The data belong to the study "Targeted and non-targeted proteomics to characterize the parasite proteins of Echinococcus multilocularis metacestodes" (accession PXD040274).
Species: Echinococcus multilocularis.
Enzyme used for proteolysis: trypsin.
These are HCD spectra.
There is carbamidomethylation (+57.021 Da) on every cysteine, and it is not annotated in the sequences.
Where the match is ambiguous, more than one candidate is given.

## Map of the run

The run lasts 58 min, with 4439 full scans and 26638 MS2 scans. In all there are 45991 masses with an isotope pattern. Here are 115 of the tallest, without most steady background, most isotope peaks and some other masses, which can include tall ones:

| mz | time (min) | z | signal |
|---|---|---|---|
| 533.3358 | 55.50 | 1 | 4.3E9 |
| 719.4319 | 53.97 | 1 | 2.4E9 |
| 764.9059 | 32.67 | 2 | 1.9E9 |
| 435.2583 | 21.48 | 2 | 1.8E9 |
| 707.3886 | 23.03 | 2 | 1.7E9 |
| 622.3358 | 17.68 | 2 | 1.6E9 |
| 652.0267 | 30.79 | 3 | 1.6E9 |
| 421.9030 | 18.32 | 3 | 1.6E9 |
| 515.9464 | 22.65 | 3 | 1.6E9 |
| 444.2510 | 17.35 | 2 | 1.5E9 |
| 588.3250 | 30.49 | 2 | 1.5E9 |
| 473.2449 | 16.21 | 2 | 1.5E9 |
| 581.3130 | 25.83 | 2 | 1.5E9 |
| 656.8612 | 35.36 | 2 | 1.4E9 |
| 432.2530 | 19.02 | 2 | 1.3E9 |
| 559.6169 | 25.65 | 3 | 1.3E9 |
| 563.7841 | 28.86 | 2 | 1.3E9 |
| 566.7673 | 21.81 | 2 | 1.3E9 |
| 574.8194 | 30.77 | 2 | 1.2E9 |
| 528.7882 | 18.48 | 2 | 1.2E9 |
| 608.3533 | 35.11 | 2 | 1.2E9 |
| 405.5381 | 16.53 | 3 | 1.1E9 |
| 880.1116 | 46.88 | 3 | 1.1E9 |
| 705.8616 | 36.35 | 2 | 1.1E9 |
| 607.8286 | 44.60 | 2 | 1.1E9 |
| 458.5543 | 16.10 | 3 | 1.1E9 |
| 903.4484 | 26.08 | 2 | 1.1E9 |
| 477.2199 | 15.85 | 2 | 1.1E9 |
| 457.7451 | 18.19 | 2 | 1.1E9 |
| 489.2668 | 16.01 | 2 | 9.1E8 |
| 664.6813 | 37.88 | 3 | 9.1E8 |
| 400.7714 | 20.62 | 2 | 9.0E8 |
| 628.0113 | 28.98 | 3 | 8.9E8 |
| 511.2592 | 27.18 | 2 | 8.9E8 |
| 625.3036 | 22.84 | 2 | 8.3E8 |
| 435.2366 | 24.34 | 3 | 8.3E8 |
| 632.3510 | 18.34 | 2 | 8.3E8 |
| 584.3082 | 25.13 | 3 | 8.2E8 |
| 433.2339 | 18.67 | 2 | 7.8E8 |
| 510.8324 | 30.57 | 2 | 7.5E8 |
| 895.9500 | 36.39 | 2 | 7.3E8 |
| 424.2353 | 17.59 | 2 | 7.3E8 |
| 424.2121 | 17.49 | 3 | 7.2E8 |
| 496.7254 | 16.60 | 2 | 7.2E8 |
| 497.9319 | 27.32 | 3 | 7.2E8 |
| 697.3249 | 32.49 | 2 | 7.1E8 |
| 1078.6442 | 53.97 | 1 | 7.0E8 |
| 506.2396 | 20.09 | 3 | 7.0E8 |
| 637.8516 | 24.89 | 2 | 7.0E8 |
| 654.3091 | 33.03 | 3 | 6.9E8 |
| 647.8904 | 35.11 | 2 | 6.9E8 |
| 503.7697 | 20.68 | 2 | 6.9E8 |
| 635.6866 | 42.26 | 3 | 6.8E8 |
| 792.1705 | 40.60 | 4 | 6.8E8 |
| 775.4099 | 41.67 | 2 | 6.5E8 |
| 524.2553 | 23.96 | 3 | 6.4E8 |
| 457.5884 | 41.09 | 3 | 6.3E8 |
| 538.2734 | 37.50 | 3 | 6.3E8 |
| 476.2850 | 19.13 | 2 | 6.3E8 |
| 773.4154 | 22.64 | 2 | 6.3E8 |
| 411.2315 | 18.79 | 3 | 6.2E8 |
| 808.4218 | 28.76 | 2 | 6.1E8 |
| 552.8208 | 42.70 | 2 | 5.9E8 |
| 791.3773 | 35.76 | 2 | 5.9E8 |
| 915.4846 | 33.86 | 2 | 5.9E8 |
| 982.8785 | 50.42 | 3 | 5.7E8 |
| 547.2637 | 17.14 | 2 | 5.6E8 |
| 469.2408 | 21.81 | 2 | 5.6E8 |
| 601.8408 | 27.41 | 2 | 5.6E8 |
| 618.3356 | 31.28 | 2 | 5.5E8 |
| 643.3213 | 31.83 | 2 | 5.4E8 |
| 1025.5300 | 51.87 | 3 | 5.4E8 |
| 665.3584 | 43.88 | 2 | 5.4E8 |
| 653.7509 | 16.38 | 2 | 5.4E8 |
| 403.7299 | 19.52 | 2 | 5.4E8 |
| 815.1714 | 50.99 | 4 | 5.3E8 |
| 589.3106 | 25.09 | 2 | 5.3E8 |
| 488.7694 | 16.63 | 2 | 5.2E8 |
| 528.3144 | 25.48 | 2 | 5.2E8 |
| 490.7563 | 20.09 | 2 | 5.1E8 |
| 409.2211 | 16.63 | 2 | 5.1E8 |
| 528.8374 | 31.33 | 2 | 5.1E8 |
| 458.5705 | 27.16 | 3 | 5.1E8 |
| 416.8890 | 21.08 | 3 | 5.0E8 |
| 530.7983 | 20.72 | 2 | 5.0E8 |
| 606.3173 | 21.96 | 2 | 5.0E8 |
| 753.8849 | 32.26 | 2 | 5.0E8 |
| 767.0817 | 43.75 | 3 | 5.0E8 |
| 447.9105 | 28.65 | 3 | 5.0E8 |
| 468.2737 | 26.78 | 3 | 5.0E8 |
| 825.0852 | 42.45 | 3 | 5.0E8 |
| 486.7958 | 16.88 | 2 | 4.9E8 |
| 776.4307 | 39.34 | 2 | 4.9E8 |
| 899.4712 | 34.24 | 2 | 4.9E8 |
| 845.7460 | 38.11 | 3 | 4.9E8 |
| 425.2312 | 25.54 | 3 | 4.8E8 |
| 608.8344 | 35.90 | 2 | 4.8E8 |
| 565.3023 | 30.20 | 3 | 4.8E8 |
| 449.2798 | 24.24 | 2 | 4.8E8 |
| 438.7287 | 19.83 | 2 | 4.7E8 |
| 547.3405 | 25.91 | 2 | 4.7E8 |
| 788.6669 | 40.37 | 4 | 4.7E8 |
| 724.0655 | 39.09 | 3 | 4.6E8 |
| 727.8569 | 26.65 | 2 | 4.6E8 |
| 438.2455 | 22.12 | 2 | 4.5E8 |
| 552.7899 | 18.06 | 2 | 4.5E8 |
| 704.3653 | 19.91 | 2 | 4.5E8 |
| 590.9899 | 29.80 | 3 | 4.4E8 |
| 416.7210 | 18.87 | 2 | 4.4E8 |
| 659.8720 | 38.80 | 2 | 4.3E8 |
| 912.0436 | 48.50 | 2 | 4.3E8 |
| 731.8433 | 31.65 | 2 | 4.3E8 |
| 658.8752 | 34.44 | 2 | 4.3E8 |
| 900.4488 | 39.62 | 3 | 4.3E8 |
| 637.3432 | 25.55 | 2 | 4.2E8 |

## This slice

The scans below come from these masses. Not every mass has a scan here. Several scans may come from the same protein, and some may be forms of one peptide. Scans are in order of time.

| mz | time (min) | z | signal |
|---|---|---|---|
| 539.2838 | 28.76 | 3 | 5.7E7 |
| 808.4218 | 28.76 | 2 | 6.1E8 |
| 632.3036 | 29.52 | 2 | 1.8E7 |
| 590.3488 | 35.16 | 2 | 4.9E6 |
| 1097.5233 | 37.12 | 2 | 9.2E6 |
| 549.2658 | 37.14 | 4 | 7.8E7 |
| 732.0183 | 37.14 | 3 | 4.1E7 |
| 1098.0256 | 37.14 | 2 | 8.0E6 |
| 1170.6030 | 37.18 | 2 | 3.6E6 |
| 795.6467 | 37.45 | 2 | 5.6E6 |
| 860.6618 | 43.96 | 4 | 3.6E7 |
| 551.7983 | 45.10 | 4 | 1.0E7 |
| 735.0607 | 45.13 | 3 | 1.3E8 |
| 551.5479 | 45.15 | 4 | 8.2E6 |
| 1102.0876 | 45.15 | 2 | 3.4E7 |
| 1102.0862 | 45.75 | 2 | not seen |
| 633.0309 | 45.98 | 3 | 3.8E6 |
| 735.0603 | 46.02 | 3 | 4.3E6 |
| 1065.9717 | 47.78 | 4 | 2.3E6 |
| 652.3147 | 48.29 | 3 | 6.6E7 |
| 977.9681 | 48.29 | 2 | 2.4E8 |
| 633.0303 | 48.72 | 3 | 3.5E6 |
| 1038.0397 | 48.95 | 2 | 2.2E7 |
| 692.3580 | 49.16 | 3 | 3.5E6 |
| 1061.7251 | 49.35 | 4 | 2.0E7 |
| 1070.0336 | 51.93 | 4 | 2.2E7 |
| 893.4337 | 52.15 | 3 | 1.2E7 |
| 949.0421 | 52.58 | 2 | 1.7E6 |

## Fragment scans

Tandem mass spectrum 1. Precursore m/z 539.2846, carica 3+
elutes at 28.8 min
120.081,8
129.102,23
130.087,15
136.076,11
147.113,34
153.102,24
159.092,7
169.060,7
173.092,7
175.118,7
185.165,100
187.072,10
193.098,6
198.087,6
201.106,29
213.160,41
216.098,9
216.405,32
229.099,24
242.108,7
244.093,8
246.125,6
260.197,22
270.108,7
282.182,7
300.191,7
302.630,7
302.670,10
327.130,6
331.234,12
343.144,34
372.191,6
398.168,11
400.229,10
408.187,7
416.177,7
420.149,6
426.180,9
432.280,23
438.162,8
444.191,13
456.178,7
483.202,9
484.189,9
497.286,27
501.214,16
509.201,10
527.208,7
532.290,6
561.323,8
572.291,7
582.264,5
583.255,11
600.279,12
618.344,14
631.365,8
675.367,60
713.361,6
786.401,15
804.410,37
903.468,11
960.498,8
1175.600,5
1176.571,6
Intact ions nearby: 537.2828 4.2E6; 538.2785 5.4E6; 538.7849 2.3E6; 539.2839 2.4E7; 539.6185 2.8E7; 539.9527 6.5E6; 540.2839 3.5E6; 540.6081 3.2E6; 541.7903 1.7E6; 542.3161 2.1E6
Peak assignments:
y1: 147.113
y2: 260.197
y3: 331.234
y4: 432.280
y5: 561.323
y6: 618.344
y7: 675.367
y8: 804.410
y9: 903.468
y10: 960.498
y12: 1175.600
b2: 213.160
b7: 713.361
y1-H2O: 129.102
y1-NH3: 130.087
y8-H2O: 786.401
a2: 185.165
int. EG-H2O: 169.060
int. TA: 173.092
int. EG: 187.072
int. NT-H2O: 198.087
int. PM-CO: 201.106
int. NT: 216.098
int. PM: 229.099
int. EGG: 244.093
int. PMN: 343.144
int. PMNT: 444.191
int. PMNTG: 501.214
int. PMNTGV: 600.279
Top candidate: VLPMNTGVEGGETALK
Assignment confidence: confident

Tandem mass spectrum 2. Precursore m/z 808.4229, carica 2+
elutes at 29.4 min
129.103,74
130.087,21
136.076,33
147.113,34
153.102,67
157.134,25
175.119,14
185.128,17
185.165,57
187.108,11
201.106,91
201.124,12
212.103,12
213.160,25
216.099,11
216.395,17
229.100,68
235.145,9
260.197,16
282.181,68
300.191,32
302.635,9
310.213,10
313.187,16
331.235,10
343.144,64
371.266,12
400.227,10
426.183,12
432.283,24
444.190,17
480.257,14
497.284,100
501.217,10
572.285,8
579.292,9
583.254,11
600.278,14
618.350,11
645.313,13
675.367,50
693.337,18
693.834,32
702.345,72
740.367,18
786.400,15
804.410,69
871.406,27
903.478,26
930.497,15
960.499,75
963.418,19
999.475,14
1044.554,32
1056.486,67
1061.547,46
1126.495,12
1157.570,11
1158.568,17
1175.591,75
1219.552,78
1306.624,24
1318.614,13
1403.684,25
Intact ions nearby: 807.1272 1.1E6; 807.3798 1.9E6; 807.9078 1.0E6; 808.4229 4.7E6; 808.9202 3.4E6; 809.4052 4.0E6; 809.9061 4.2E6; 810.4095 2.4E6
Same neutral mass as scan 1, in a different charge state. Recurring here: that scan's y3, y4, y6, y7, y8, y9, y10 and y12.
Peak assignments:
y1: 147.113
y2: 260.197
y3: 331.235
y4: 432.283
y6: 618.350
y7: 675.367
y8: 804.410
y9: 903.478
y10: 960.499
y11: 1061.547
y12: 1175.591
y13: 1306.624
y14: 1403.684
y14++: 702.345
b2: 213.160
b3: 310.213
y1-H2O: 129.103
y1-NH3: 130.087
y8-H2O: 786.400
y12-H2O: 1157.570
y12-NH3: 1158.568
y12-H2O++: 579.292
y14-H2O++: 693.337
y14-NH3++: 693.834
a2: 185.165
int. AL-CO: 157.134
int. AL: 185.128
int. PM-CO: 201.106
int. NT: 216.099
int. PM: 229.100
int. PMN: 343.144
int. PMNT: 444.190
int. PMNTG: 501.217
int. PMNTGV: 600.278
Top candidate: VLPMNTGVEGGETALK
Assignment confidence: confident
Probably co-isolated: VSLVYGQMNEPPGAR/2 at m/z 809.41, with y1 175.119, b2 187.108, b3 300.191, y5 497.284, y7 740.367, y8 871.406, y10 1056.486, y11 1219.552, y12 1318.614

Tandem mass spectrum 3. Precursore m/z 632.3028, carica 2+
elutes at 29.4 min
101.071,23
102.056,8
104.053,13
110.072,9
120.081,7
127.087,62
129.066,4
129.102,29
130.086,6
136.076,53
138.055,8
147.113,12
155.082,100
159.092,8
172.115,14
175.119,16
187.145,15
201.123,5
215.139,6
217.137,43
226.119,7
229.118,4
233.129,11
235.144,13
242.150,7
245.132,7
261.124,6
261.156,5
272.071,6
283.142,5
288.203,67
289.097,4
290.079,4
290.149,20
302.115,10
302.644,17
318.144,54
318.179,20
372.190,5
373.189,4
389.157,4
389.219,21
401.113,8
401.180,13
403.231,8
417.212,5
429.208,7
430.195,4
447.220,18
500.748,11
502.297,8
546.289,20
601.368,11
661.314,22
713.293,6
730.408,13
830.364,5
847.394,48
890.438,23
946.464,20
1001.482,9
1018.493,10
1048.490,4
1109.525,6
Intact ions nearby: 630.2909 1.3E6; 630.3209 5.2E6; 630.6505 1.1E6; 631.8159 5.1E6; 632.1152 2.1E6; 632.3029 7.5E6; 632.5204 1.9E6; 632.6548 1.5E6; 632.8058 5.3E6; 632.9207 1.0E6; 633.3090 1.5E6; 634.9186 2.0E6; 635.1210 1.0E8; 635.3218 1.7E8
Peak assignments:
y1: 147.113
y2: 261.156
y3: 318.179
y4: 447.220
y5: 546.289
y6: 661.314
y7: 847.394
y8: 946.464
y9: 1109.525
b2: 155.082
b3: 318.144
b4: 417.212
y1-H2O: 129.102
y1-NH3: 130.086
y4-H2O: 429.208
y4-NH3: 430.195
y7-NH3: 830.364
a2: 127.087
a3: 290.149
a4: 389.219
int. VE-CO: 201.123
int. VE: 229.118
int. PY-CO: 233.129
int. PY: 261.124
int. WD: 302.115
int. VWD: 401.180
imm. E: 102.056
imm. Y: 136.076
imm. W: 159.092
Top candidate: GPYVWDVEGNK
Assignment confidence: confident

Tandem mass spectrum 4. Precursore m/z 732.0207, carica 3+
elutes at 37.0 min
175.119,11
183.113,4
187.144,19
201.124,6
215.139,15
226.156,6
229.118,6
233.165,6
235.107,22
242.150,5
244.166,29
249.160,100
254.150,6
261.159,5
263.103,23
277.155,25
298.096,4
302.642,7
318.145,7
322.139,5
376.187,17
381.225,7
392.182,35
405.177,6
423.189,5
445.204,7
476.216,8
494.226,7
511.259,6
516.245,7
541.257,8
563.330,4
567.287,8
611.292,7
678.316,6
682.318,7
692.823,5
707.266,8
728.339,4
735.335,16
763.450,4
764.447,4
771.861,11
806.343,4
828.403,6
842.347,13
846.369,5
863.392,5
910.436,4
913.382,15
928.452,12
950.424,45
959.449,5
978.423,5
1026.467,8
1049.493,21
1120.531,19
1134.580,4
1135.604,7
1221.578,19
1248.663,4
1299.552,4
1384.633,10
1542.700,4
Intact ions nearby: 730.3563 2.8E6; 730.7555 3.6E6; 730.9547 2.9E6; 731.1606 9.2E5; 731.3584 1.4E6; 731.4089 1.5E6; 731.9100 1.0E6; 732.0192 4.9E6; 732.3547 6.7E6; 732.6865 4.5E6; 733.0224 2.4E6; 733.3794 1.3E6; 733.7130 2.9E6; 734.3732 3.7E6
Peak assignments:
y2: 244.166
y3: 381.225
y4: 541.257
y5: 678.316
y6: 735.335
y7: 863.392
y8: 950.424
y9: 1049.493
y10: 1120.531
y11: 1221.578
y11++: 611.292
y12: 1384.633
y12++: 692.823
y13++: 728.339
y14: 1542.700
y14++: 771.861
y15++: 828.403
y17++: 959.449
b2: 277.155
b3: 392.182
y2-H2O: 226.156
y7-NH3: 846.369
y9-H2O++: 516.245
a2: 249.160
int. LS-H2O: 183.113
int. LS: 201.124
int. LD: 229.118
int. FL-CO: 233.165
int. AY: 235.107
int. FL: 261.159
int. DF: 263.103
int. HC: 298.096
int. SAY: 322.139
int. LDF: 376.187
int. SAYT: 423.189
Top candidate: YLDFLSAYTAVSQGHCHPK
Assignment confidence: confident

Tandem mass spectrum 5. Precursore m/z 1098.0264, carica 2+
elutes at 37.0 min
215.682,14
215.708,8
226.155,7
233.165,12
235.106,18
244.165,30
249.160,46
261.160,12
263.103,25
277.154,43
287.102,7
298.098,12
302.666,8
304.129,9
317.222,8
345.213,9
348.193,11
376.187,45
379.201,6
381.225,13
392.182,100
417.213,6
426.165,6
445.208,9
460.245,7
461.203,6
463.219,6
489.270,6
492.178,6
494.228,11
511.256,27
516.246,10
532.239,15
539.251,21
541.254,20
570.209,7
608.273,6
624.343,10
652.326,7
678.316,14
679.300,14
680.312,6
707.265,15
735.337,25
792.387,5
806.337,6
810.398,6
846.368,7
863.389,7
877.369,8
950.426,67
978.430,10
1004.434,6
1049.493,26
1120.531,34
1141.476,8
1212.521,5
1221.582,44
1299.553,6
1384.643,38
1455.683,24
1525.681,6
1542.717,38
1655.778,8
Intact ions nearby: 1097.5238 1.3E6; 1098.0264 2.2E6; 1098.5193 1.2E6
Peak assignments:
y2: 244.165
y3: 381.225
y4: 541.254
y5: 678.316
y6: 735.337
y7: 863.389
y8: 950.426
y9: 1049.493
y10: 1120.531
y11: 1221.582
y12: 1384.643
y13: 1455.683
y14: 1542.717
y15: 1655.778
b2: 277.154
b3: 392.182
b4: 539.251
b5: 652.326
b7: 810.398
y2-H2O: 226.155
y7-NH3: 846.368
y9-H2O++: 516.246
y14-NH3: 1525.681
b7-H2O: 792.387
a2: 249.160
a4: 511.256
a5: 624.343
int. FL-CO: 233.165
int. AY: 235.106
int. FL: 261.160
int. DF: 263.103
int. HC: 298.098
int. FLS: 348.193
int. LDF: 376.187
int. DFLS: 463.219
int. LDFL: 489.270
int. GHCH: 492.178
Top candidate: YLDFLSAYTAVSQGHCHPK isolated at M+1
Assignment confidence: confident

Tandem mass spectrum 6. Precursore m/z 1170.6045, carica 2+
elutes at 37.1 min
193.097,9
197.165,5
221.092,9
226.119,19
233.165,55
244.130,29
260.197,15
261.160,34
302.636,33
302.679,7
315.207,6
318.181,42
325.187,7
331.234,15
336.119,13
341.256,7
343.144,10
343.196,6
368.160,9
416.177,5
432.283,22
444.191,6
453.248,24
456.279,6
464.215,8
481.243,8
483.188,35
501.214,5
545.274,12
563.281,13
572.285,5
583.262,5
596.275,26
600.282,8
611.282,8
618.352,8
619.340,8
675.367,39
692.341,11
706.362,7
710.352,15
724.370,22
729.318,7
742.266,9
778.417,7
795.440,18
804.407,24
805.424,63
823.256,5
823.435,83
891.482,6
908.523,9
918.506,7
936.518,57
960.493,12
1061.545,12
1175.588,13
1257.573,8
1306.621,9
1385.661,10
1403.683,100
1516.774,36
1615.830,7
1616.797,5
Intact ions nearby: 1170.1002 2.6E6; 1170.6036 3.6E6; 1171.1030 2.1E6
Peak assignments:
y2: 260.197
y3: 331.234
y4: 432.283
y6: 618.352
y7: 675.367
y8: 804.407
y10: 960.493
y11: 1061.545
y12: 1175.588
y13: 1306.621
y14: 1403.683
y15: 1516.774
y16: 1615.830
b2: 261.160
b3: 318.181
b4: 481.243
b5: 596.275
b6: 724.370
b7: 823.435
b8: 936.518
y14-H2O: 1385.661
b6-H2O: 706.362
b7-H2O: 805.424
b8-H2O: 918.506
b13-NH3++: 710.352
a2: 233.165
a4: 453.248
a7: 795.440
a8: 908.523
int. GY-CO: 193.097
int. GY: 221.092
int. DK: 244.130
int. GYD: 336.119
int. KVL: 341.256
int. PMN: 343.144
int. DKV: 343.196
int. FGY: 368.160
int. PMNT: 444.191
int. DKVL: 456.279
int. GYDK: 464.215
int. FGYD: 483.188
int. PMNTG: 501.214
int. PMNTGV: 600.282
Top candidate: LFGYDKVLPMNTGVEGGETALK isolated at M+1
Assignment confidence: confident

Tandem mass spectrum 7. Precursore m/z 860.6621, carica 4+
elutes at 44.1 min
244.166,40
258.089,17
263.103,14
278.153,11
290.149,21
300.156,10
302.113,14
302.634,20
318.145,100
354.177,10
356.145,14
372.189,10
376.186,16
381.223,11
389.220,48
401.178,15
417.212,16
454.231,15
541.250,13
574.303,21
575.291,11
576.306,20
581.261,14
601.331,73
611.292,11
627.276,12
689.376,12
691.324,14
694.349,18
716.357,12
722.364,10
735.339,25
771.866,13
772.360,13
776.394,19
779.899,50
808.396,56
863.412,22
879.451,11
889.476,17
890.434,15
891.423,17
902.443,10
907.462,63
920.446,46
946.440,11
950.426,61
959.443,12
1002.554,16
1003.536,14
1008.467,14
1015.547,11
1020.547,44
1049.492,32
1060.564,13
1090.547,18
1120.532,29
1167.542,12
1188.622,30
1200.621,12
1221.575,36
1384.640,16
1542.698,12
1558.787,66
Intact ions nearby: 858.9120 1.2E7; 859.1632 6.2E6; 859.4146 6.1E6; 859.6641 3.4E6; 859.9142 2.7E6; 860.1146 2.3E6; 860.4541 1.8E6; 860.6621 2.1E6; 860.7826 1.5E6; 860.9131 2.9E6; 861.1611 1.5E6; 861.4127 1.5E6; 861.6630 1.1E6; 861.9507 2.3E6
Peak assignments:
y2: 244.166
y3: 381.223
y4: 541.250
y6: 735.339
y8: 950.426
y9: 1049.492
y10: 1120.532
y11: 1221.575
y11++: 611.292
y12: 1384.640
y14: 1542.698
y14++: 771.866
y17++: 959.443
b3: 318.145
b4: 417.212
b8: 946.440
a3: 290.149
a4: 389.220
int. VSQG: 372.189
int. LDF: 376.186
Top candidate: GPYVWDVEGNKYLDFLSAYTAVSQGHCHPK isolated at M+1
Assignment confidence: fairly confident

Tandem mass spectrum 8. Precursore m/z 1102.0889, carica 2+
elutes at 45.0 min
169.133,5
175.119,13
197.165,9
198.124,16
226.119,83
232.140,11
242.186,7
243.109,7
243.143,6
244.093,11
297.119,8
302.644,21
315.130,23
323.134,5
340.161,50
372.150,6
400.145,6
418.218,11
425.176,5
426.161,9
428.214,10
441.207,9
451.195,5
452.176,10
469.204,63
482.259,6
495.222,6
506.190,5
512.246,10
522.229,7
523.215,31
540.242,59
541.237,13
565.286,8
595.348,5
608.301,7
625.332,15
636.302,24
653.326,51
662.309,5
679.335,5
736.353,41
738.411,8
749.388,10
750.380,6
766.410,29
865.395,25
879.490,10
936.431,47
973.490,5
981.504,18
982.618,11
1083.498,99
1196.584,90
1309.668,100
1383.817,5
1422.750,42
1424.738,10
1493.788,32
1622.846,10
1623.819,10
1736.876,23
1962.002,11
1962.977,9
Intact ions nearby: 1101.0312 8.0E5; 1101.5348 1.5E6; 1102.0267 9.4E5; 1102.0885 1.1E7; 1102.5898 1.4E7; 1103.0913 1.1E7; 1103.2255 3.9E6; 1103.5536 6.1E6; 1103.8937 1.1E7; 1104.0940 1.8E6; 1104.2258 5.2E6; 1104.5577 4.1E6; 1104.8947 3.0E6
Peak assignments:
y1: 175.119
y2: 232.140
y3: 418.218
y4: 565.286
y5: 679.335
y6: 736.353
y7: 865.395
y8: 936.431
y9: 1083.498
y10: 1196.584
y11: 1309.668
y12: 1422.750
y13: 1493.788
y15: 1736.876
y17++: 981.504
b2: 242.186
y5-NH3: 662.309
int. PQ-CO: 198.124
int. PQ: 226.119
int. QN: 243.109
int. NE: 244.093
int. NEA-H2O: 297.119
int. NEA: 315.130
int. PQN: 340.161
int. QNE: 372.150
int. NEAI: 428.214
int. PQNE: 469.204
int. PQNEA: 540.242
int. PQNEAI: 653.326
Top candidate: KIPQNEAIIIFAEGNFWGR
Assignment confidence: confident

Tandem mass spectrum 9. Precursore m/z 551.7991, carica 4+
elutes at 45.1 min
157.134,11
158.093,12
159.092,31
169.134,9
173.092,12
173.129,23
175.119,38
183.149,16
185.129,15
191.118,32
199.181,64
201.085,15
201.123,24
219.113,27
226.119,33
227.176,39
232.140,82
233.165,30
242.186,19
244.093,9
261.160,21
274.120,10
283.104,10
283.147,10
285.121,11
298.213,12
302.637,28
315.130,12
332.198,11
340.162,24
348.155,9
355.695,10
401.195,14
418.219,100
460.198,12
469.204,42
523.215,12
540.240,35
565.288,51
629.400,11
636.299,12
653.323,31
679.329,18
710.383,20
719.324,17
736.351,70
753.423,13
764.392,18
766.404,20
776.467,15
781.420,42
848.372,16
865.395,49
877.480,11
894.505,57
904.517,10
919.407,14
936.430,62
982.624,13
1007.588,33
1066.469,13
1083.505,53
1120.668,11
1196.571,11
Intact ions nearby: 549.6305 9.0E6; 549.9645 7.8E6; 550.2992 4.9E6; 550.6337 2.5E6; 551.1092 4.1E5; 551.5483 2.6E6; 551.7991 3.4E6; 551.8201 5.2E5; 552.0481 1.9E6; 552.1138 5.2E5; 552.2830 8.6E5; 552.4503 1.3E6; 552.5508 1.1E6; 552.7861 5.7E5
Peak assignments:
y1: 175.119
y2: 232.140
y3: 418.219
y4: 565.288
y4++: 283.147
y5: 679.329
y6: 736.351
y7: 865.395
y8: 936.430
y9: 1083.505
b2: 242.186
b6: 710.383
b6++: 355.695
b7: 781.420
b8: 894.505
b9: 1007.588
b10: 1120.668
y1-NH3: 158.093
y3-NH3: 401.195
y6-NH3: 719.324
y7-NH3: 848.372
y8-NH3: 919.407
y9-NH3: 1066.469
b7-NH3: 764.392
b8-NH3: 877.480
a7: 753.423
int. AI-CO: 157.134
int. EA-CO: 173.092
int. AI: 185.129
int. FA-CO: 191.118
int. II-CO: 199.181
int. EA: 201.085
int. FA: 219.113
int. PQ: 226.119
int. II: 227.176
int. IF-CO: 233.165
int. NE: 244.093
int. IF: 261.160
int. AII: 298.213
int. NEA: 315.130
int. IFA: 332.198
int. PQN: 340.162
int. FAE: 348.155
int. PQNE: 469.204
int. PQNEA: 540.240
int. PQNEAI: 653.323
imm. W: 159.092
Top candidate: KIPQNEAIIIFAEGNFWGR isolated at M+1
Assignment confidence: confident

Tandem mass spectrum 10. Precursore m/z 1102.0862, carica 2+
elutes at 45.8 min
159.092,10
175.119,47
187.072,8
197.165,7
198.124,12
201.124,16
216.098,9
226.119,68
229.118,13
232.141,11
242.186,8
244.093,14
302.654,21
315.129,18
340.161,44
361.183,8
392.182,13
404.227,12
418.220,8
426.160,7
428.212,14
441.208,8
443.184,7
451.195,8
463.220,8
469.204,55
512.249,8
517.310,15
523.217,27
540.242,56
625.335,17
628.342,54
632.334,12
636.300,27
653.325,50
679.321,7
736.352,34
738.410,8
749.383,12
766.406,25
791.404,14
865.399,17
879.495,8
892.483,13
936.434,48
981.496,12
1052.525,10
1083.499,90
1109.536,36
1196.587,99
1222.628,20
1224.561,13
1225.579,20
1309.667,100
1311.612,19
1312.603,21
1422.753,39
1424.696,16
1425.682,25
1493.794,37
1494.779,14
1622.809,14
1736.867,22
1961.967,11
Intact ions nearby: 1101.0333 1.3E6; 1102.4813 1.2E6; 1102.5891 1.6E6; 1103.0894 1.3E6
Same precursor as scan 8. Recurring here: scan 8's y8, y9, y10, y11, y12, y13, y15 and y17++.
Peak assignments:
y1: 175.119
y2: 232.141
y3: 418.220
y5: 679.321
y6: 736.352
y7: 865.399
y8: 936.434
y9: 1083.499
y10: 1196.587
y11: 1309.667
y12: 1422.753
y13: 1493.794
y15: 1736.867
y17: 1961.967
y17++: 981.496
b2: 242.186
int. EG: 187.072
int. PQ-CO: 198.124
int. NE-CO: 216.098
int. PQ: 226.119
int. NE: 244.093
int. NEA: 315.129
int. PQN: 340.161
int. NEAI: 428.212
int. PQNE: 469.204
int. PQNEA: 540.242
int. PQNEAI: 653.325
imm. W: 159.092
Top candidate: KIPQNEAIIIFAEGNFWGR
Assignment confidence: confident

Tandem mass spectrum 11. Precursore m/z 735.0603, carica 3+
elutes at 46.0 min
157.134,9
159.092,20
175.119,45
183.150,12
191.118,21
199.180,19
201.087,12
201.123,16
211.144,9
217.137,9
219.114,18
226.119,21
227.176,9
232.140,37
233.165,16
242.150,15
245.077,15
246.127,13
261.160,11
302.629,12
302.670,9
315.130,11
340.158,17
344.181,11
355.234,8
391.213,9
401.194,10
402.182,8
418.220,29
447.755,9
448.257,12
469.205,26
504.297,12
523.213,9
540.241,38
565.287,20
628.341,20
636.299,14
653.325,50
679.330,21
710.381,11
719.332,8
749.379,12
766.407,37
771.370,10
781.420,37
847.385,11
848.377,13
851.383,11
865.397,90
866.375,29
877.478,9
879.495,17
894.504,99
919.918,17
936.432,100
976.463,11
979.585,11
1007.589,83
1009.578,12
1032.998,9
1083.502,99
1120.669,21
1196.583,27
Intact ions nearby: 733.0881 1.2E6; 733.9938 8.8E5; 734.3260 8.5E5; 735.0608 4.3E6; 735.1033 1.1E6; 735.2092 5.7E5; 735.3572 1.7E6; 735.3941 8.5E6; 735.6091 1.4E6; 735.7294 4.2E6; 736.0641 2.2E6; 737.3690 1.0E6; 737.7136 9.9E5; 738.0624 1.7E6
Same neutral mass as scan 10, in a different charge state and at about the same time. Shared peaks include that scan's y1, y2, y3, y5, y7, y8, y9 and y10.
Peak assignments:
y1: 175.119
y2: 232.140
y3: 418.220
y4: 565.287
y5: 679.330
y7: 865.397
y8: 936.432
y9: 1083.502
y10: 1196.583
b6: 710.381
b7: 781.420
b7++: 391.213
b8: 894.504
b8++: 447.755
b9: 1007.589
b9++: 504.297
b10: 1120.669
y3-NH3: 401.194
y6-NH3: 719.332
y7-H2O: 847.385
b8-NH3: 877.478
int. IP-CO: 183.150
int. FA-CO: 191.118
int. II-CO: 199.180
int. EA: 201.087
int. IP: 211.144
int. FA: 219.114
int. PQ: 226.119
int. II: 227.176
int. IF-CO: 233.165
int. IF: 261.160
int. NEA: 315.130
int. PQN: 340.158
int. PQNE: 469.205
int. PQNEA: 540.241
int. PQNEAI: 653.325
imm. W: 159.092
Top candidate: KIPQNEAIIIFAEGNFWGR
Assignment confidence: confident

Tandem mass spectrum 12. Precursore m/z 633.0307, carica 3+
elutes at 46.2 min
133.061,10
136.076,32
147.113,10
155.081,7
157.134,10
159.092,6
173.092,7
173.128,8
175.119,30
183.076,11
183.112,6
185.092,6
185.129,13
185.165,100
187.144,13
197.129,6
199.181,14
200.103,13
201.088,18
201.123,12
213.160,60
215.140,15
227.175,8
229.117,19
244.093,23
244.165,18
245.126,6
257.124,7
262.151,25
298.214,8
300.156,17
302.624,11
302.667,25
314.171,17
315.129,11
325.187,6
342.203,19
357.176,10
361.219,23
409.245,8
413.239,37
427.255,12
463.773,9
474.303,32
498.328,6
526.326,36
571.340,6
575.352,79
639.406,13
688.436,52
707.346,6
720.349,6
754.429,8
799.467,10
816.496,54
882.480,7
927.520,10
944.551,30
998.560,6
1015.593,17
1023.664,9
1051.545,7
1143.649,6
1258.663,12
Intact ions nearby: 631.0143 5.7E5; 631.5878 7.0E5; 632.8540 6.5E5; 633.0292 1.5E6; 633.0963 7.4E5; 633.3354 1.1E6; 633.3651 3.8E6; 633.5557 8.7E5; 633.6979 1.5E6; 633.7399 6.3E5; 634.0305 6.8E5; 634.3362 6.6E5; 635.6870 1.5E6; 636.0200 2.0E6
Peak assignments:
y1: 175.119
y2: 262.151
y3: 361.219
y4: 474.303
y5: 575.352
y6: 688.436
y7: 816.496
y8: 944.551
y9: 1015.593
y10: 1143.649
y11: 1258.663
b2: 213.160
b3: 342.203
b4: 413.239
b5: 526.326
b6: 639.406
b7: 754.429
y2-NH3: 245.126
y7-NH3: 799.467
y8-NH3: 927.520
y8-H2O++: 463.773
y9-NH3: 998.560
a2: 185.165
a5: 498.328
int. AL-CO: 157.134
int. EA-CO: 173.092
int. EA-H2O: 183.076
int. AL: 185.129
int. LT-CO: 187.144
int. LT-H2O: 197.129
int. LI-CO: 199.181
int. QA: 200.103
int. EA: 201.088
int. VE-CO: 201.123
int. LT: 215.140
int. LI: 227.175
int. VE: 229.117
int. DQ: 244.093
int. QQ: 257.124
int. ALI: 298.214
int. VEA: 300.156
int. EAL: 314.171
int. DQA: 315.129
int. IDQ: 357.176
int. EALI: 427.255
Top candidate: IVEALIDQAQQLTLVSR
Assignment confidence: confident

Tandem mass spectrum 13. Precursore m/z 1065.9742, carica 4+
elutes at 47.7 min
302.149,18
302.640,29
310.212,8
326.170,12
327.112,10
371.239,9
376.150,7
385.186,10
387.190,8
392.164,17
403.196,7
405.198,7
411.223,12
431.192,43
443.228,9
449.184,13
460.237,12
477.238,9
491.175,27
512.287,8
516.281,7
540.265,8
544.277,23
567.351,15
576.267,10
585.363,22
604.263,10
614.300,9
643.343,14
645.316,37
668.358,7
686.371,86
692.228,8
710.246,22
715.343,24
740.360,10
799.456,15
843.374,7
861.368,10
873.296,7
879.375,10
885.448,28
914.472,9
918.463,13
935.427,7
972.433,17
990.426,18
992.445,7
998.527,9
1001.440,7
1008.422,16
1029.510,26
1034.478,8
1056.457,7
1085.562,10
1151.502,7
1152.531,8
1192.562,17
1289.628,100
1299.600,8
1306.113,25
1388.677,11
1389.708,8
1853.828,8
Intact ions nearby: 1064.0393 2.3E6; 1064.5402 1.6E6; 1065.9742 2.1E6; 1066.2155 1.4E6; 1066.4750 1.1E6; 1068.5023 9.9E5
Peak assignments:
y3: 405.198
y6: 686.371
y7: 799.456
y8: 914.472
y9: 1029.510
y10: 1192.562
y11: 1289.628
y11++: 645.316
y12: 1388.677
b9: 879.375
b10: 1008.422
y3-H2O: 387.190
y6-H2O: 668.358
b9-H2O: 861.368
b10-H2O: 990.426
int. GPF: 302.149
int. IVP: 310.212
int. DIP: 326.170
int. PYD: 376.150
int. PFM[+15.9949]: 392.164
int. PALE: 411.223
int. PGFE: 431.192
int. GPFM[+15.9949]: 449.184
int. PYDD: 491.175
int. PALEE: 540.265
int. PGFEI: 544.277
int. PYDDI: 604.263
int. PGFEIV: 643.343
int. PSCYSD: 710.246
Top candidate: TLAACSSSTEPSCYSDYGPFM[+15.9949]PGFEIVPYDDIPALEEK isolated at M+1
Assignment confidence: fairly confident

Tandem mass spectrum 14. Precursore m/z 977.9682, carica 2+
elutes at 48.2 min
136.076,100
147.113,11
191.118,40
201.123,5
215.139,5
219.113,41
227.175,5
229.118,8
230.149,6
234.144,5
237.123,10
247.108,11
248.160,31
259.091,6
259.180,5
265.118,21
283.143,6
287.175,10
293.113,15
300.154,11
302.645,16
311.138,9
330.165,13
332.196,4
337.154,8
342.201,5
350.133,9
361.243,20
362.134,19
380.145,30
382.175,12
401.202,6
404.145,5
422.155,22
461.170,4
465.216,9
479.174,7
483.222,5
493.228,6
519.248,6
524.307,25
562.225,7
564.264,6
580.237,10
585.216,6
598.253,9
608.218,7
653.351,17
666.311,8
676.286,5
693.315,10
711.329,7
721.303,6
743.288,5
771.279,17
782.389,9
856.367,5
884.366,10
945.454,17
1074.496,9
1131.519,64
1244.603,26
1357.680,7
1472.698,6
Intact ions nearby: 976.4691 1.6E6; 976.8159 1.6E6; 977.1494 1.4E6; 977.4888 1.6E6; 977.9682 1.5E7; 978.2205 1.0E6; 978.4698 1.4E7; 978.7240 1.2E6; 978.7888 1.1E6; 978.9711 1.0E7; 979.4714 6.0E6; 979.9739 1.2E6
Peak assignments:
y1: 147.113
y2: 248.160
y3: 361.243
y4: 524.307
y5: 653.351
y6: 782.389
y7: 945.454
y8: 1074.496
y9: 1131.519
y10: 1244.603
y11: 1357.680
y12: 1472.698
b2: 219.113
b3: 382.175
b4: 483.222
b5: 598.253
b6: 711.329
y2-H2O: 230.149
b4-H2O: 465.216
b5-H2O: 580.237
b6-H2O: 693.315
a2: 191.118
int. DL-CO: 201.123
int. IT: 215.139
int. LL: 227.175
int. DL: 229.118
int. YT-CO: 237.123
int. YT-H2O: 247.108
int. EE: 259.091
int. YT: 265.118
int. FY-CO: 283.143
int. EY: 293.113
int. LGE: 300.154
int. FY: 311.138
int. TDL: 330.165
int. DLL: 342.201
int. GEY: 350.133
int. YTD-H2O: 362.134
int. YTD: 380.145
int. EYE-H2O: 404.145
int. EYE: 422.155
int. GEYE: 479.174
int. YTDL: 493.228
int. YEEY: 585.216
imm. Y: 136.076
Top candidate: AFYTDLLGEYEEYITK
Assignment confidence: confident

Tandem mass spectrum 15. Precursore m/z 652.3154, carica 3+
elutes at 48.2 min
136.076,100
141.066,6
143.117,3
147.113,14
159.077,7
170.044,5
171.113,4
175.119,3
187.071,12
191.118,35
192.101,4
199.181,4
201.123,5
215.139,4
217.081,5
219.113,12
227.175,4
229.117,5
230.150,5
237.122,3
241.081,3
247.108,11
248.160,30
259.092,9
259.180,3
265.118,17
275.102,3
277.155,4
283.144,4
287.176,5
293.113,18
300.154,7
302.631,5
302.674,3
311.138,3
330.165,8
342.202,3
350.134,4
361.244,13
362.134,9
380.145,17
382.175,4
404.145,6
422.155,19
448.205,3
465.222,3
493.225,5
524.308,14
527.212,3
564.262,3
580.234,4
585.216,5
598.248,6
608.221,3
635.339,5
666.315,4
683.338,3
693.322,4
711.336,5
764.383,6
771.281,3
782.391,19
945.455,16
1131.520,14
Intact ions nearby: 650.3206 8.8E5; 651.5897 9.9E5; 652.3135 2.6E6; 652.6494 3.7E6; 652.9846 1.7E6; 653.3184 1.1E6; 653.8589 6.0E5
Same neutral mass as scan 14, at another charge and at about the same time. Recurring here: scan 14's b6, y1, y2, y3, y4, y6, y7 and y9.
Peak assignments:
y1: 147.113
y2: 248.160
y3: 361.244
y4: 524.308
y6: 782.391
y7: 945.455
y9: 1131.520
b2: 219.113
b3: 382.175
b5: 598.248
b6: 711.336
y2-H2O: 230.150
y5-H2O: 635.339
y6-H2O: 764.383
b5-H2O: 580.234
b6-H2O: 693.322
a2: 191.118
a6: 683.338
int. LG-CO: 143.117
int. GE-CO: 159.077
int. LG: 171.113
int. GE: 187.071
int. LL-CO: 199.181
int. DL-CO: 201.123
int. IT: 215.139
int. TD: 217.081
int. LL: 227.175
int. DL: 229.117
int. YT-CO: 237.122
int. EE-H2O: 241.081
int. YT-H2O: 247.108
int. EE: 259.092
int. YT: 265.118
int. EY-H2O: 275.102
int. YI: 277.155
int. FY-CO: 283.144
int. EY: 293.113
int. LGE: 300.154
int. FY: 311.138
int. TDL: 330.165
int. DLL: 342.202
int. GEY: 350.134
int. YTD-H2O: 362.134
int. YTD: 380.145
int. EYE-H2O: 404.145
int. EYE: 422.155
int. YTDL: 493.225
int. FYTD: 527.212
int. YEEY: 585.216
imm. Y: 136.076
Top candidate: AFYTDLLGEYEEYITK
Assignment confidence: confident

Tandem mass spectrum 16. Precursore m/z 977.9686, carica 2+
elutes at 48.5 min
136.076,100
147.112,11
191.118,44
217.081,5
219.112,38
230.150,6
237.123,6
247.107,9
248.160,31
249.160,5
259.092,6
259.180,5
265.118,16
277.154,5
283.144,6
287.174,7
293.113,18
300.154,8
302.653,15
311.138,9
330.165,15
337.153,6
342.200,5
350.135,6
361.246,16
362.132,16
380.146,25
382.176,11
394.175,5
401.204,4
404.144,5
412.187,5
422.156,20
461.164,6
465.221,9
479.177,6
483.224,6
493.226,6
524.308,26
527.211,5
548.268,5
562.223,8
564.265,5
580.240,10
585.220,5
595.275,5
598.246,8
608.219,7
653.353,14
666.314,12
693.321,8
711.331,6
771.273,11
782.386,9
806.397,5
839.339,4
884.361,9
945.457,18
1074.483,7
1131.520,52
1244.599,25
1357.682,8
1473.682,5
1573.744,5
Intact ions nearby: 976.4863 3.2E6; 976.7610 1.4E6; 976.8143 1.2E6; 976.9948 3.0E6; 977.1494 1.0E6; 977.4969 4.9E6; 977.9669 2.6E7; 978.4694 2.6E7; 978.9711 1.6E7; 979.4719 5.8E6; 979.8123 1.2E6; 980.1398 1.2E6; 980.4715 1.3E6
Same precursor as scan 14 and at about the same time. Recurring here: scan 14's y4, y5, y6, y7, y8, y9, y10 and y11.
Peak assignments:
y1: 147.112
y2: 248.160
y3: 361.246
y4: 524.308
y5: 653.353
y6: 782.386
y7: 945.457
y8: 1074.483
y9: 1131.520
y10: 1244.599
y11: 1357.682
y13: 1573.744
b2: 219.112
b3: 382.176
b4: 483.224
b5: 598.246
b6: 711.331
y2-H2O: 230.150
b4-H2O: 465.221
b5-H2O: 580.240
b6-H2O: 693.321
b7-H2O: 806.397
a2: 191.118
int. TD: 217.081
int. YT-CO: 237.123
int. YT-H2O: 247.107
int. YI-CO: 249.160
int. EE: 259.092
int. YT: 265.118
int. YI: 277.154
int. FY-CO: 283.144
int. EY: 293.113
int. LGE: 300.154
int. FY: 311.138
int. TDL: 330.165
int. DLL: 342.200
int. GEY: 350.135
int. YTD-H2O: 362.132
int. YTD: 380.146
int. FYT-H2O: 394.175
int. EYE-H2O: 404.144
int. FYT: 412.187
int. EYE: 422.156
int. GEYE: 479.177
int. YTDL: 493.226
int. FYTD: 527.211
int. YEEY: 585.220
imm. Y: 136.076
Top candidate: AFYTDLLGEYEEYITK
Assignment confidence: confident

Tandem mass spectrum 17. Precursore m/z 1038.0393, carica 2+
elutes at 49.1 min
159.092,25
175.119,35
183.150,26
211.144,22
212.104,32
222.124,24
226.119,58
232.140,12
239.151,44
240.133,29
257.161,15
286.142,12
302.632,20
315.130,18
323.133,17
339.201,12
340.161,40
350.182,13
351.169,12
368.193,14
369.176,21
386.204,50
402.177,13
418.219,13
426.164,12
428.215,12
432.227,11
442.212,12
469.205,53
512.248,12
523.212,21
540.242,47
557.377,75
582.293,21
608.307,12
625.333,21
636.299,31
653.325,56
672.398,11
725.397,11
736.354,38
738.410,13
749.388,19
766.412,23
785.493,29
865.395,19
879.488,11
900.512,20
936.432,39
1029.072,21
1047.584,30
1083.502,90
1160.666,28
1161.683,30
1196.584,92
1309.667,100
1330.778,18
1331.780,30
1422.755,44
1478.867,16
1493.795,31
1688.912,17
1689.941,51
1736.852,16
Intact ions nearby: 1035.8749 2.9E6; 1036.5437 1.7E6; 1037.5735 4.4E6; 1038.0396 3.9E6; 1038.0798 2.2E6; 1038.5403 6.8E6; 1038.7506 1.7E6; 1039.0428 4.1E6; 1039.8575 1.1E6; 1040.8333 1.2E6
Against scan 10, this peptide measures about 128.09 Da lighter. Shared peaks include that scan's y6, y7, y8, y9, y10, y11, y12 and y13.
Peak assignments:
y1: 175.119
y2: 232.140
y3: 418.219
y6: 736.354
y7: 865.395
y8: 936.432
y9: 1083.502
y10: 1196.584
y11: 1309.667
y12: 1422.755
y13: 1493.795
b2: 211.144
b3: 339.201
b5: 582.293
b6: 653.325
b7: 766.412
b8: 879.488
b6-NH3: 636.299
b7-NH3: 749.388
a2: 183.150
a6: 625.333
a7: 738.410
int. PQ: 226.119
int. NEA: 315.130
int. PQN: 340.161
int. NEAI: 428.215
int. PQNE: 469.205
int. PQNEA: 540.242
imm. W: 159.092
Top candidate: IPQNEAIIIFAEGNFWGR
Assignment confidence: confident

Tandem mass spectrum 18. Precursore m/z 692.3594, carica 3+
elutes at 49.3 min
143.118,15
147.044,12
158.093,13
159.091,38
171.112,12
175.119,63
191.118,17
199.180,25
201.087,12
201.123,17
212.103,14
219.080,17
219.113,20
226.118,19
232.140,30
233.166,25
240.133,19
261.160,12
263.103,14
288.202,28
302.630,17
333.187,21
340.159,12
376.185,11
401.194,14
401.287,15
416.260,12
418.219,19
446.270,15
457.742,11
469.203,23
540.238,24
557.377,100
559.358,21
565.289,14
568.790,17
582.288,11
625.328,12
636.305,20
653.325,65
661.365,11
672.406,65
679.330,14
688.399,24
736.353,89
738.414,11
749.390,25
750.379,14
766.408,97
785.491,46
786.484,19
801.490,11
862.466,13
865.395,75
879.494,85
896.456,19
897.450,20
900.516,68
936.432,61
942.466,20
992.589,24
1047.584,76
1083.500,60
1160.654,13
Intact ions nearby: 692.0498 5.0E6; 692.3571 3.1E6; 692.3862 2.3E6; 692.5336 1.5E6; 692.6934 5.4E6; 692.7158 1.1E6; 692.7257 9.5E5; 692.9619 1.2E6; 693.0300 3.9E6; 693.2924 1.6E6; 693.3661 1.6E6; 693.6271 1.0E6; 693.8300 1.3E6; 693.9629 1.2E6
The same neutral mass as scan 17, at another charge and at about the same time. Shared peaks include scan 17's b8, y1, y2, y3, y6, y7, y8 and y9.
Peak assignments:
y1: 175.119
y2: 232.140
y3: 418.219
y4: 565.289
y5: 679.330
y6: 736.353
y7: 865.395
y8: 936.432
y9: 1083.500
b5: 582.288
b6: 653.325
b7: 766.408
b8: 879.494
y1-NH3: 158.093
y3-NH3: 401.194
b6-NH3: 636.305
b7-NH3: 749.390
b8-NH3: 862.466
a6: 625.328
a7: 738.414
int. FA-CO: 191.118
int. EA: 201.087
int. FA: 219.113
int. PQ: 226.118
int. IF-CO: 233.166
int. IF: 261.160
int. PQN: 340.159
int. PQNE: 469.203
int. PQNEA: 540.238
imm. W: 159.091
Top candidate: IPQNEAIIIFAEGNFWGR
Assignment confidence: confident
Probably co-isolated: QKEPNFGLLFDIDGVLLR/3 at m/z 692.05, with y2 288.202, y3 401.287, y5 557.377, y6 672.406, y7 785.491, y8 900.516, y9 1047.584

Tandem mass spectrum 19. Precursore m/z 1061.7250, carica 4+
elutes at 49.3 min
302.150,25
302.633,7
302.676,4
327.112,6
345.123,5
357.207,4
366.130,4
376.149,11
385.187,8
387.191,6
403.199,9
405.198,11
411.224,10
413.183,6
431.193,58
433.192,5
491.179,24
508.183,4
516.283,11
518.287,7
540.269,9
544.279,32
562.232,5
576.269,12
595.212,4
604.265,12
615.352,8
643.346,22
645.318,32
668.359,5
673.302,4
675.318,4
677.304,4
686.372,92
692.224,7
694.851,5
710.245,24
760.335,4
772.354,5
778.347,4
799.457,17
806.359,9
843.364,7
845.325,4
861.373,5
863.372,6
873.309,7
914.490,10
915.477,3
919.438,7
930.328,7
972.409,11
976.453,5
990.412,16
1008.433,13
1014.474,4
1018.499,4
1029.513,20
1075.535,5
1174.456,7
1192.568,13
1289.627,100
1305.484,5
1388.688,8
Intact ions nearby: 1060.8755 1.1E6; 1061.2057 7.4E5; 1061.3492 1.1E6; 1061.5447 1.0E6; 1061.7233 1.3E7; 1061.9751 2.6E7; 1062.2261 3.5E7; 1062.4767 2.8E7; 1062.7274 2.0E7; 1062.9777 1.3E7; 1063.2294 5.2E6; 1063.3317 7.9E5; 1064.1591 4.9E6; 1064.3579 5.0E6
Peak assignments:
y3: 405.198
y4: 518.287
y6: 686.372
y7: 799.457
y8: 914.490
y9: 1029.513
y10: 1192.568
y11: 1289.627
y11++: 645.318
y12: 1388.688
y12++: 694.851
b8: 778.347
b10: 1008.433
y3-H2O: 387.191
y6-H2O: 668.359
b7-H2O: 673.302
b8-H2O: 760.335
b9-H2O: 861.373
b10-H2O: 990.412
int. GPF: 302.150
int. PSC-H2O: 327.112
int. PSC: 345.123
int. YSD: 366.130
int. PYD: 376.149
int. PALE: 411.224
int. PGFE: 431.193
int. GPFM: 433.192
int. PYDD: 491.179
int. PALEE: 540.269
int. PGFEI: 544.279
int. PYDDI: 604.265
int. PGFEIV: 643.346
int. PSCYSD: 710.245
Top candidate: TLAACSSSTEPSCYSDYGPFMPGFEIVPYDDIPALEEK
Assignment confidence: fairly confident

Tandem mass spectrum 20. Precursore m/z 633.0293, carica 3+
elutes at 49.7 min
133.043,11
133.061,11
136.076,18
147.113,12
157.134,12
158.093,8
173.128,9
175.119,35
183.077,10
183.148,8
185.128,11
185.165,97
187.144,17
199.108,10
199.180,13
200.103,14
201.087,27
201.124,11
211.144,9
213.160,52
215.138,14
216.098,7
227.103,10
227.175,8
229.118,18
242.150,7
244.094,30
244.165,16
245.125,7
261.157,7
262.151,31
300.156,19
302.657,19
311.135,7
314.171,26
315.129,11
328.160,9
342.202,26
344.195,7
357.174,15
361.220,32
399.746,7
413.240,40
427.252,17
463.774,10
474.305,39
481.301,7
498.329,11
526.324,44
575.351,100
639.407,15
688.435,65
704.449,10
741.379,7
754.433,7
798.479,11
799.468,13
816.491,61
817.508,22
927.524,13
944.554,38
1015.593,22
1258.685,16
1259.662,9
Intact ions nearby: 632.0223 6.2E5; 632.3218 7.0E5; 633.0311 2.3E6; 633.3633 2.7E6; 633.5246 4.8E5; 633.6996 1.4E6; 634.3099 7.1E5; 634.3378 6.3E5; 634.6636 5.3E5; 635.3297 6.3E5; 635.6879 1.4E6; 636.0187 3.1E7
The same precursor as scan 12, but 4 min later. Shared peaks include scan 12's y3, y4, y5, y6, y7, y8, y9 and y11.
Peak assignments:
y1: 175.119
y2: 262.151
y3: 361.220
y4: 474.305
y5: 575.351
y6: 688.435
y7: 816.491
y8: 944.554
y9: 1015.593
y11: 1258.685
b2: 213.160
b3: 342.202
b4: 413.240
b5: 526.324
b6: 639.407
b7: 754.433
y1-NH3: 158.093
y2-NH3: 245.125
y3-NH3: 344.195
y7-H2O: 798.479
y7-NH3: 799.468
y7-H2O++: 399.746
y8-NH3: 927.524
y8-H2O++: 463.774
a2: 185.165
a5: 498.329
int. AL-CO: 157.134
int. EA-H2O: 183.077
int. AL: 185.128
int. LT-CO: 187.144
int. LI-CO: 199.180
int. QA: 200.103
int. EA: 201.087
int. VE-CO: 201.124
int. LT: 215.138
int. DQ-CO: 216.098
int. LI: 227.175
int. VE: 229.118
int. QL: 242.150
int. DQ: 244.094
int. VEA: 300.156
int. EAL: 314.171
int. DQA: 315.129
int. QAQ: 328.160
int. IDQ: 357.174
int. EALI: 427.252
Top candidate: IVEALIDQAQQLTLVSR
Assignment confidence: confident

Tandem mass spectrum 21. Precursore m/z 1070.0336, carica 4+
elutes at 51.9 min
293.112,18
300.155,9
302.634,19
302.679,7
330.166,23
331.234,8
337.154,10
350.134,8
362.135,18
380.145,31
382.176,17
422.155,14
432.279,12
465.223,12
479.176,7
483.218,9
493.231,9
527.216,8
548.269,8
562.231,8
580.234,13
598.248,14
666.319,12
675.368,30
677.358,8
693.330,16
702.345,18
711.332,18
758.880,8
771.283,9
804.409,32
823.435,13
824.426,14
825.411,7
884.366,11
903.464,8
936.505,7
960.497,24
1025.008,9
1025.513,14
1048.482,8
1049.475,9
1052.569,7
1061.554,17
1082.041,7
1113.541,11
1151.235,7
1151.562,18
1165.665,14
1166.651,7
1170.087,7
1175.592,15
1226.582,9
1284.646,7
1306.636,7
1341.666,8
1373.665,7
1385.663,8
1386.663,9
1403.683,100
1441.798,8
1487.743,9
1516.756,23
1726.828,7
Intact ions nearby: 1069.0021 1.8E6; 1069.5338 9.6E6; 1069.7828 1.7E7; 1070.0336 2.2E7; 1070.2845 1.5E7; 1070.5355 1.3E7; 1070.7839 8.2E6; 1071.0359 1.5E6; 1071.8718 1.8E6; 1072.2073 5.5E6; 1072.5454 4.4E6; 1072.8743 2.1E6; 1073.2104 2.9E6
Peak assignments:
y3: 331.234
y4: 432.279
y7: 675.368
y8: 804.409
y9: 903.464
y10: 960.497
y11: 1061.554
y12: 1175.592
y13: 1306.636
y14: 1403.683
y14++: 702.345
y15: 1516.756
y15++: 758.880
y21++: 1113.541
y22++: 1170.087
y31+++: 1151.235
b3: 382.176
b4: 483.218
b5: 598.248
b6: 711.332
b7: 824.426
b17++: 1025.513
y14-H2O: 1385.663
y14-NH3: 1386.663
b5-H2O: 580.234
b6-H2O: 693.330
int. EY: 293.112
int. LGE: 300.155
int. TDL: 330.166
int. GEY: 350.134
int. YTD-H2O: 362.135
int. YTD: 380.145
int. EYE: 422.155
int. GEYE: 479.176
int. YTDL: 493.231
int. FYTD: 527.216
y31+++ isotope: 1151.562
Top candidate: AFYTDLLGEYEEYITKLFGYDKVLPMNTGVEGGETALK isolated at M+2
Assignment confidence: fairly confident

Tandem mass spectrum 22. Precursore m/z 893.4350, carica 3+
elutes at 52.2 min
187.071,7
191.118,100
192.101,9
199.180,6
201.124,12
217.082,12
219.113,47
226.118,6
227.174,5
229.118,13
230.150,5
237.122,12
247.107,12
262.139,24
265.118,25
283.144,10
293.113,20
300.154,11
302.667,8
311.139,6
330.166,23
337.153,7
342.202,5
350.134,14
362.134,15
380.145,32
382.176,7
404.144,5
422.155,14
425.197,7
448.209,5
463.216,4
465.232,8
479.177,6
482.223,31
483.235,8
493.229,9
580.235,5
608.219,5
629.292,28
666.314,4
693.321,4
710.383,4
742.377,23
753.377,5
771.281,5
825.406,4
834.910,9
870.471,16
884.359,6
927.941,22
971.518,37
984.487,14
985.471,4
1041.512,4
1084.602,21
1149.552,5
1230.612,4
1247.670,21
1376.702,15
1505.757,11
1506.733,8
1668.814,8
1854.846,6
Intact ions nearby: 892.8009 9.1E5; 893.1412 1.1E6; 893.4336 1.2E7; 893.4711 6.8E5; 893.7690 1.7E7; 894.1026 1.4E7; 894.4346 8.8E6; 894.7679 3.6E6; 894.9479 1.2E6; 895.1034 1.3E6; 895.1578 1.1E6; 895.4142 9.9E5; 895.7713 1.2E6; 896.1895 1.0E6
Compared with scan 15, the neutral mass is about 723.36 Da heavier. The peaks in common include that scan's b2 and b3. Moved by the same mass: that scan's y1 to 870.471 (y7 here), y2 to 971.518 (y8 here), y3 to 1084.602 (y9 here), y4 to 1247.670 (y10 here), y6 to 1505.757 (y12 here).
Peak assignments:
y2: 262.139
y4: 482.223
y5: 629.292
y6: 742.377
y7: 870.471
y8: 971.518
y9: 1084.602
y10: 1247.670
y11: 1376.702
y12: 1505.757
y12++: 753.377
y13: 1668.814
y13++: 834.910
y15++: 927.941
y16++: 984.487
b2: 219.113
b3: 382.176
b5-H2O: 580.235
b6-H2O: 693.321
a2: 191.118
int. GE: 187.071
int. LL-CO: 199.180
int. DL-CO: 201.124
int. TD: 217.082
int. LL: 227.174
int. DL: 229.118
int. TK: 230.150
int. YT-CO: 237.122
int. YT-H2O: 247.107
int. YT: 265.118
int. FY-CO: 283.144
int. EY: 293.113
int. LGE: 300.154
int. FY: 311.139
int. TDL: 330.166
int. DLL: 342.202
int. GEY: 350.134
int. YTD-H2O: 362.134
int. YTD: 380.145
int. EYE-H2O: 404.144
int. EYE: 422.155
int. LGEY: 463.216
int. GEYE: 479.177
int. YTDL: 493.229
Top candidate: AFYTDLLGEYEEYITKLFGYDK
Assignment confidence: confident

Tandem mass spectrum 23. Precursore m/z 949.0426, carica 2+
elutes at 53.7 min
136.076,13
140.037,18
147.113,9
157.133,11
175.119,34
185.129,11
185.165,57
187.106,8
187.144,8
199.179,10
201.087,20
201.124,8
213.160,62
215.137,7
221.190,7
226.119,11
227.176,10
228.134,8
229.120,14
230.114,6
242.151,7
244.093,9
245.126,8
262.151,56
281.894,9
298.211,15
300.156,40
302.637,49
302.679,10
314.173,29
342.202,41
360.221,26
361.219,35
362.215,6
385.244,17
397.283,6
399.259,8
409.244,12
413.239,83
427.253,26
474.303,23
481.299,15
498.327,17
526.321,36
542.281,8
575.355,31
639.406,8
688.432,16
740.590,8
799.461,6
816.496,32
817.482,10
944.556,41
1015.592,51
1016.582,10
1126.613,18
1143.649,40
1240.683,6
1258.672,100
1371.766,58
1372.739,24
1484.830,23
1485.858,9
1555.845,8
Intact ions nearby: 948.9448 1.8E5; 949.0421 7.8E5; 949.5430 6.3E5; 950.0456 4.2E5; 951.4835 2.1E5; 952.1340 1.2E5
Same neutral mass as scan 12, in a different charge state, but 8 min later. The peaks in common include that scan's y4, y5, y6, y7, y8, y9, y10 and y11.
Peak assignments:
y1: 175.119
y2: 262.151
y3: 361.219
y4: 474.303
y5: 575.355
y6: 688.432
y7: 816.496
y8: 944.556
y9: 1015.592
y10: 1143.649
y11: 1258.672
y12: 1371.766
y13: 1484.830
b2: 213.160
b3: 342.202
b4: 413.239
b5: 526.321
b6: 639.406
y2-NH3: 245.126
y7-NH3: 799.461
y10-NH3: 1126.613
a2: 185.165
a4: 385.244
a5: 498.327
int. AL-CO: 157.133
int. AL: 185.129
int. VS: 187.106
int. LT-CO: 187.144
int. LI-CO: 199.179
int. EA: 201.087
int. VE-CO: 201.124
int. LT: 215.137
int. LI: 227.176
int. VE: 229.120
int. QL: 242.151
int. DQ: 244.093
int. ALI: 298.211
int. VEA: 300.156
int. EAL: 314.173
int. EALI: 427.253
Top candidate: IVEALIDQAQQLTLVSR
Assignment confidence: confident

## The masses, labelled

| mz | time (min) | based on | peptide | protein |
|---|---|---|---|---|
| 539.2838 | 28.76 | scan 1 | VLPMNTGVEGGETALK | Ornithine aminotransferase (U6I0U1) |
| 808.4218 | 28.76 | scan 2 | VLPMNTGVEGGETALK | Ornithine aminotransferase (U6I0U1) |
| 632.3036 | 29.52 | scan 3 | GPYVWDVEGNK | Ornithine aminotransferase (U6I0U1) |
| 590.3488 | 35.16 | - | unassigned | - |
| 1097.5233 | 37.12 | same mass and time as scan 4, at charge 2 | YLDFLSAYTAVSQGHCHPK | Ornithine aminotransferase (U6I0U1) |
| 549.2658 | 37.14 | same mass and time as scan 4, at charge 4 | YLDFLSAYTAVSQGHCHPK | Ornithine aminotransferase (U6I0U1) |
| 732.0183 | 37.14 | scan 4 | YLDFLSAYTAVSQGHCHPK | Ornithine aminotransferase (U6I0U1) |
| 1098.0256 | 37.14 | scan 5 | YLDFLSAYTAVSQGHCHPK isolated at M+1 | Ornithine aminotransferase (U6I0U1) |
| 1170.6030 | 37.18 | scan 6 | LFGYDKVLPMNTGVEGGETALK isolated at M+1 | Ornithine aminotransferase (U6I0U1) |
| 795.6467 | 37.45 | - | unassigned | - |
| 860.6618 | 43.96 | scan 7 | GPYVWDVEGNKYLDFLSAYTAVSQGHCHPK isolated at M+1 | Ornithine aminotransferase (U6I0U1) |
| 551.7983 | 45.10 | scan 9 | KIPQNEAIIIFAEGNFWGR isolated at M+1 | Ornithine aminotransferase (U6I0U1) |
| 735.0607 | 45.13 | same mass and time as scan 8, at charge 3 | KIPQNEAIIIFAEGNFWGR | Ornithine aminotransferase (U6I0U1) |
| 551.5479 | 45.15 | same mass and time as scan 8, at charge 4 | KIPQNEAIIIFAEGNFWGR | Ornithine aminotransferase (U6I0U1) |
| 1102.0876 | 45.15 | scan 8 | KIPQNEAIIIFAEGNFWGR | Ornithine aminotransferase (U6I0U1) |
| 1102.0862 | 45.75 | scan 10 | KIPQNEAIIIFAEGNFWGR | Ornithine aminotransferase (U6I0U1) |
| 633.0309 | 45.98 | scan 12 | IVEALIDQAQQLTLVSR | Ornithine aminotransferase (U6I0U1) |
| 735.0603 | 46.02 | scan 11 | KIPQNEAIIIFAEGNFWGR | Ornithine aminotransferase (U6I0U1) |
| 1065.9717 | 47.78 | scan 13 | TLAACSSSTEPSCYSDYGPFM[+15.9949]PGFEIVPYDDIPALEEK isolated at M+1 | Ornithine aminotransferase (U6I0U1) |
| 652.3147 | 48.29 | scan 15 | AFYTDLLGEYEEYITK | Ornithine aminotransferase (U6I0U1) |
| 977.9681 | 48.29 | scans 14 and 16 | AFYTDLLGEYEEYITK | Ornithine aminotransferase (U6I0U1) |
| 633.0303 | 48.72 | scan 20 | IVEALIDQAQQLTLVSR | Ornithine aminotransferase (U6I0U1) |
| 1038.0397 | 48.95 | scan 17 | IPQNEAIIIFAEGNFWGR | Ornithine aminotransferase (U6I0U1) |
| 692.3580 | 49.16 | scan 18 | IPQNEAIIIFAEGNFWGR | Ornithine aminotransferase (U6I0U1) |
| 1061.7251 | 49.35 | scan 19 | TLAACSSSTEPSCYSDYGPFMPGFEIVPYDDIPALEEK | Ornithine aminotransferase (U6I0U1) |
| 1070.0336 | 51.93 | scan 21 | AFYTDLLGEYEEYITKLFGYDKVLPMNTGVEGGETALK isolated at M+2 | Ornithine aminotransferase (U6I0U1) |
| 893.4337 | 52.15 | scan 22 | AFYTDLLGEYEEYITKLFGYDK | Ornithine aminotransferase (U6I0U1) |
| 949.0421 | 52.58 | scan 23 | IVEALIDQAQQLTLVSR | Ornithine aminotransferase (U6I0U1) |

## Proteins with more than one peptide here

- Scans 1, 2, 3, 4, 5, 6, 7, 8, 9, 10, 11, 12, 13, 14, 15, 16, 17, 18, 19, 20, 21, 22 and 23: 12 peptides of Ornithine aminotransferase (EmuJ_001032200, U6I0U1). These scans cover residues 39-123 and 134-190 of its 412 residues.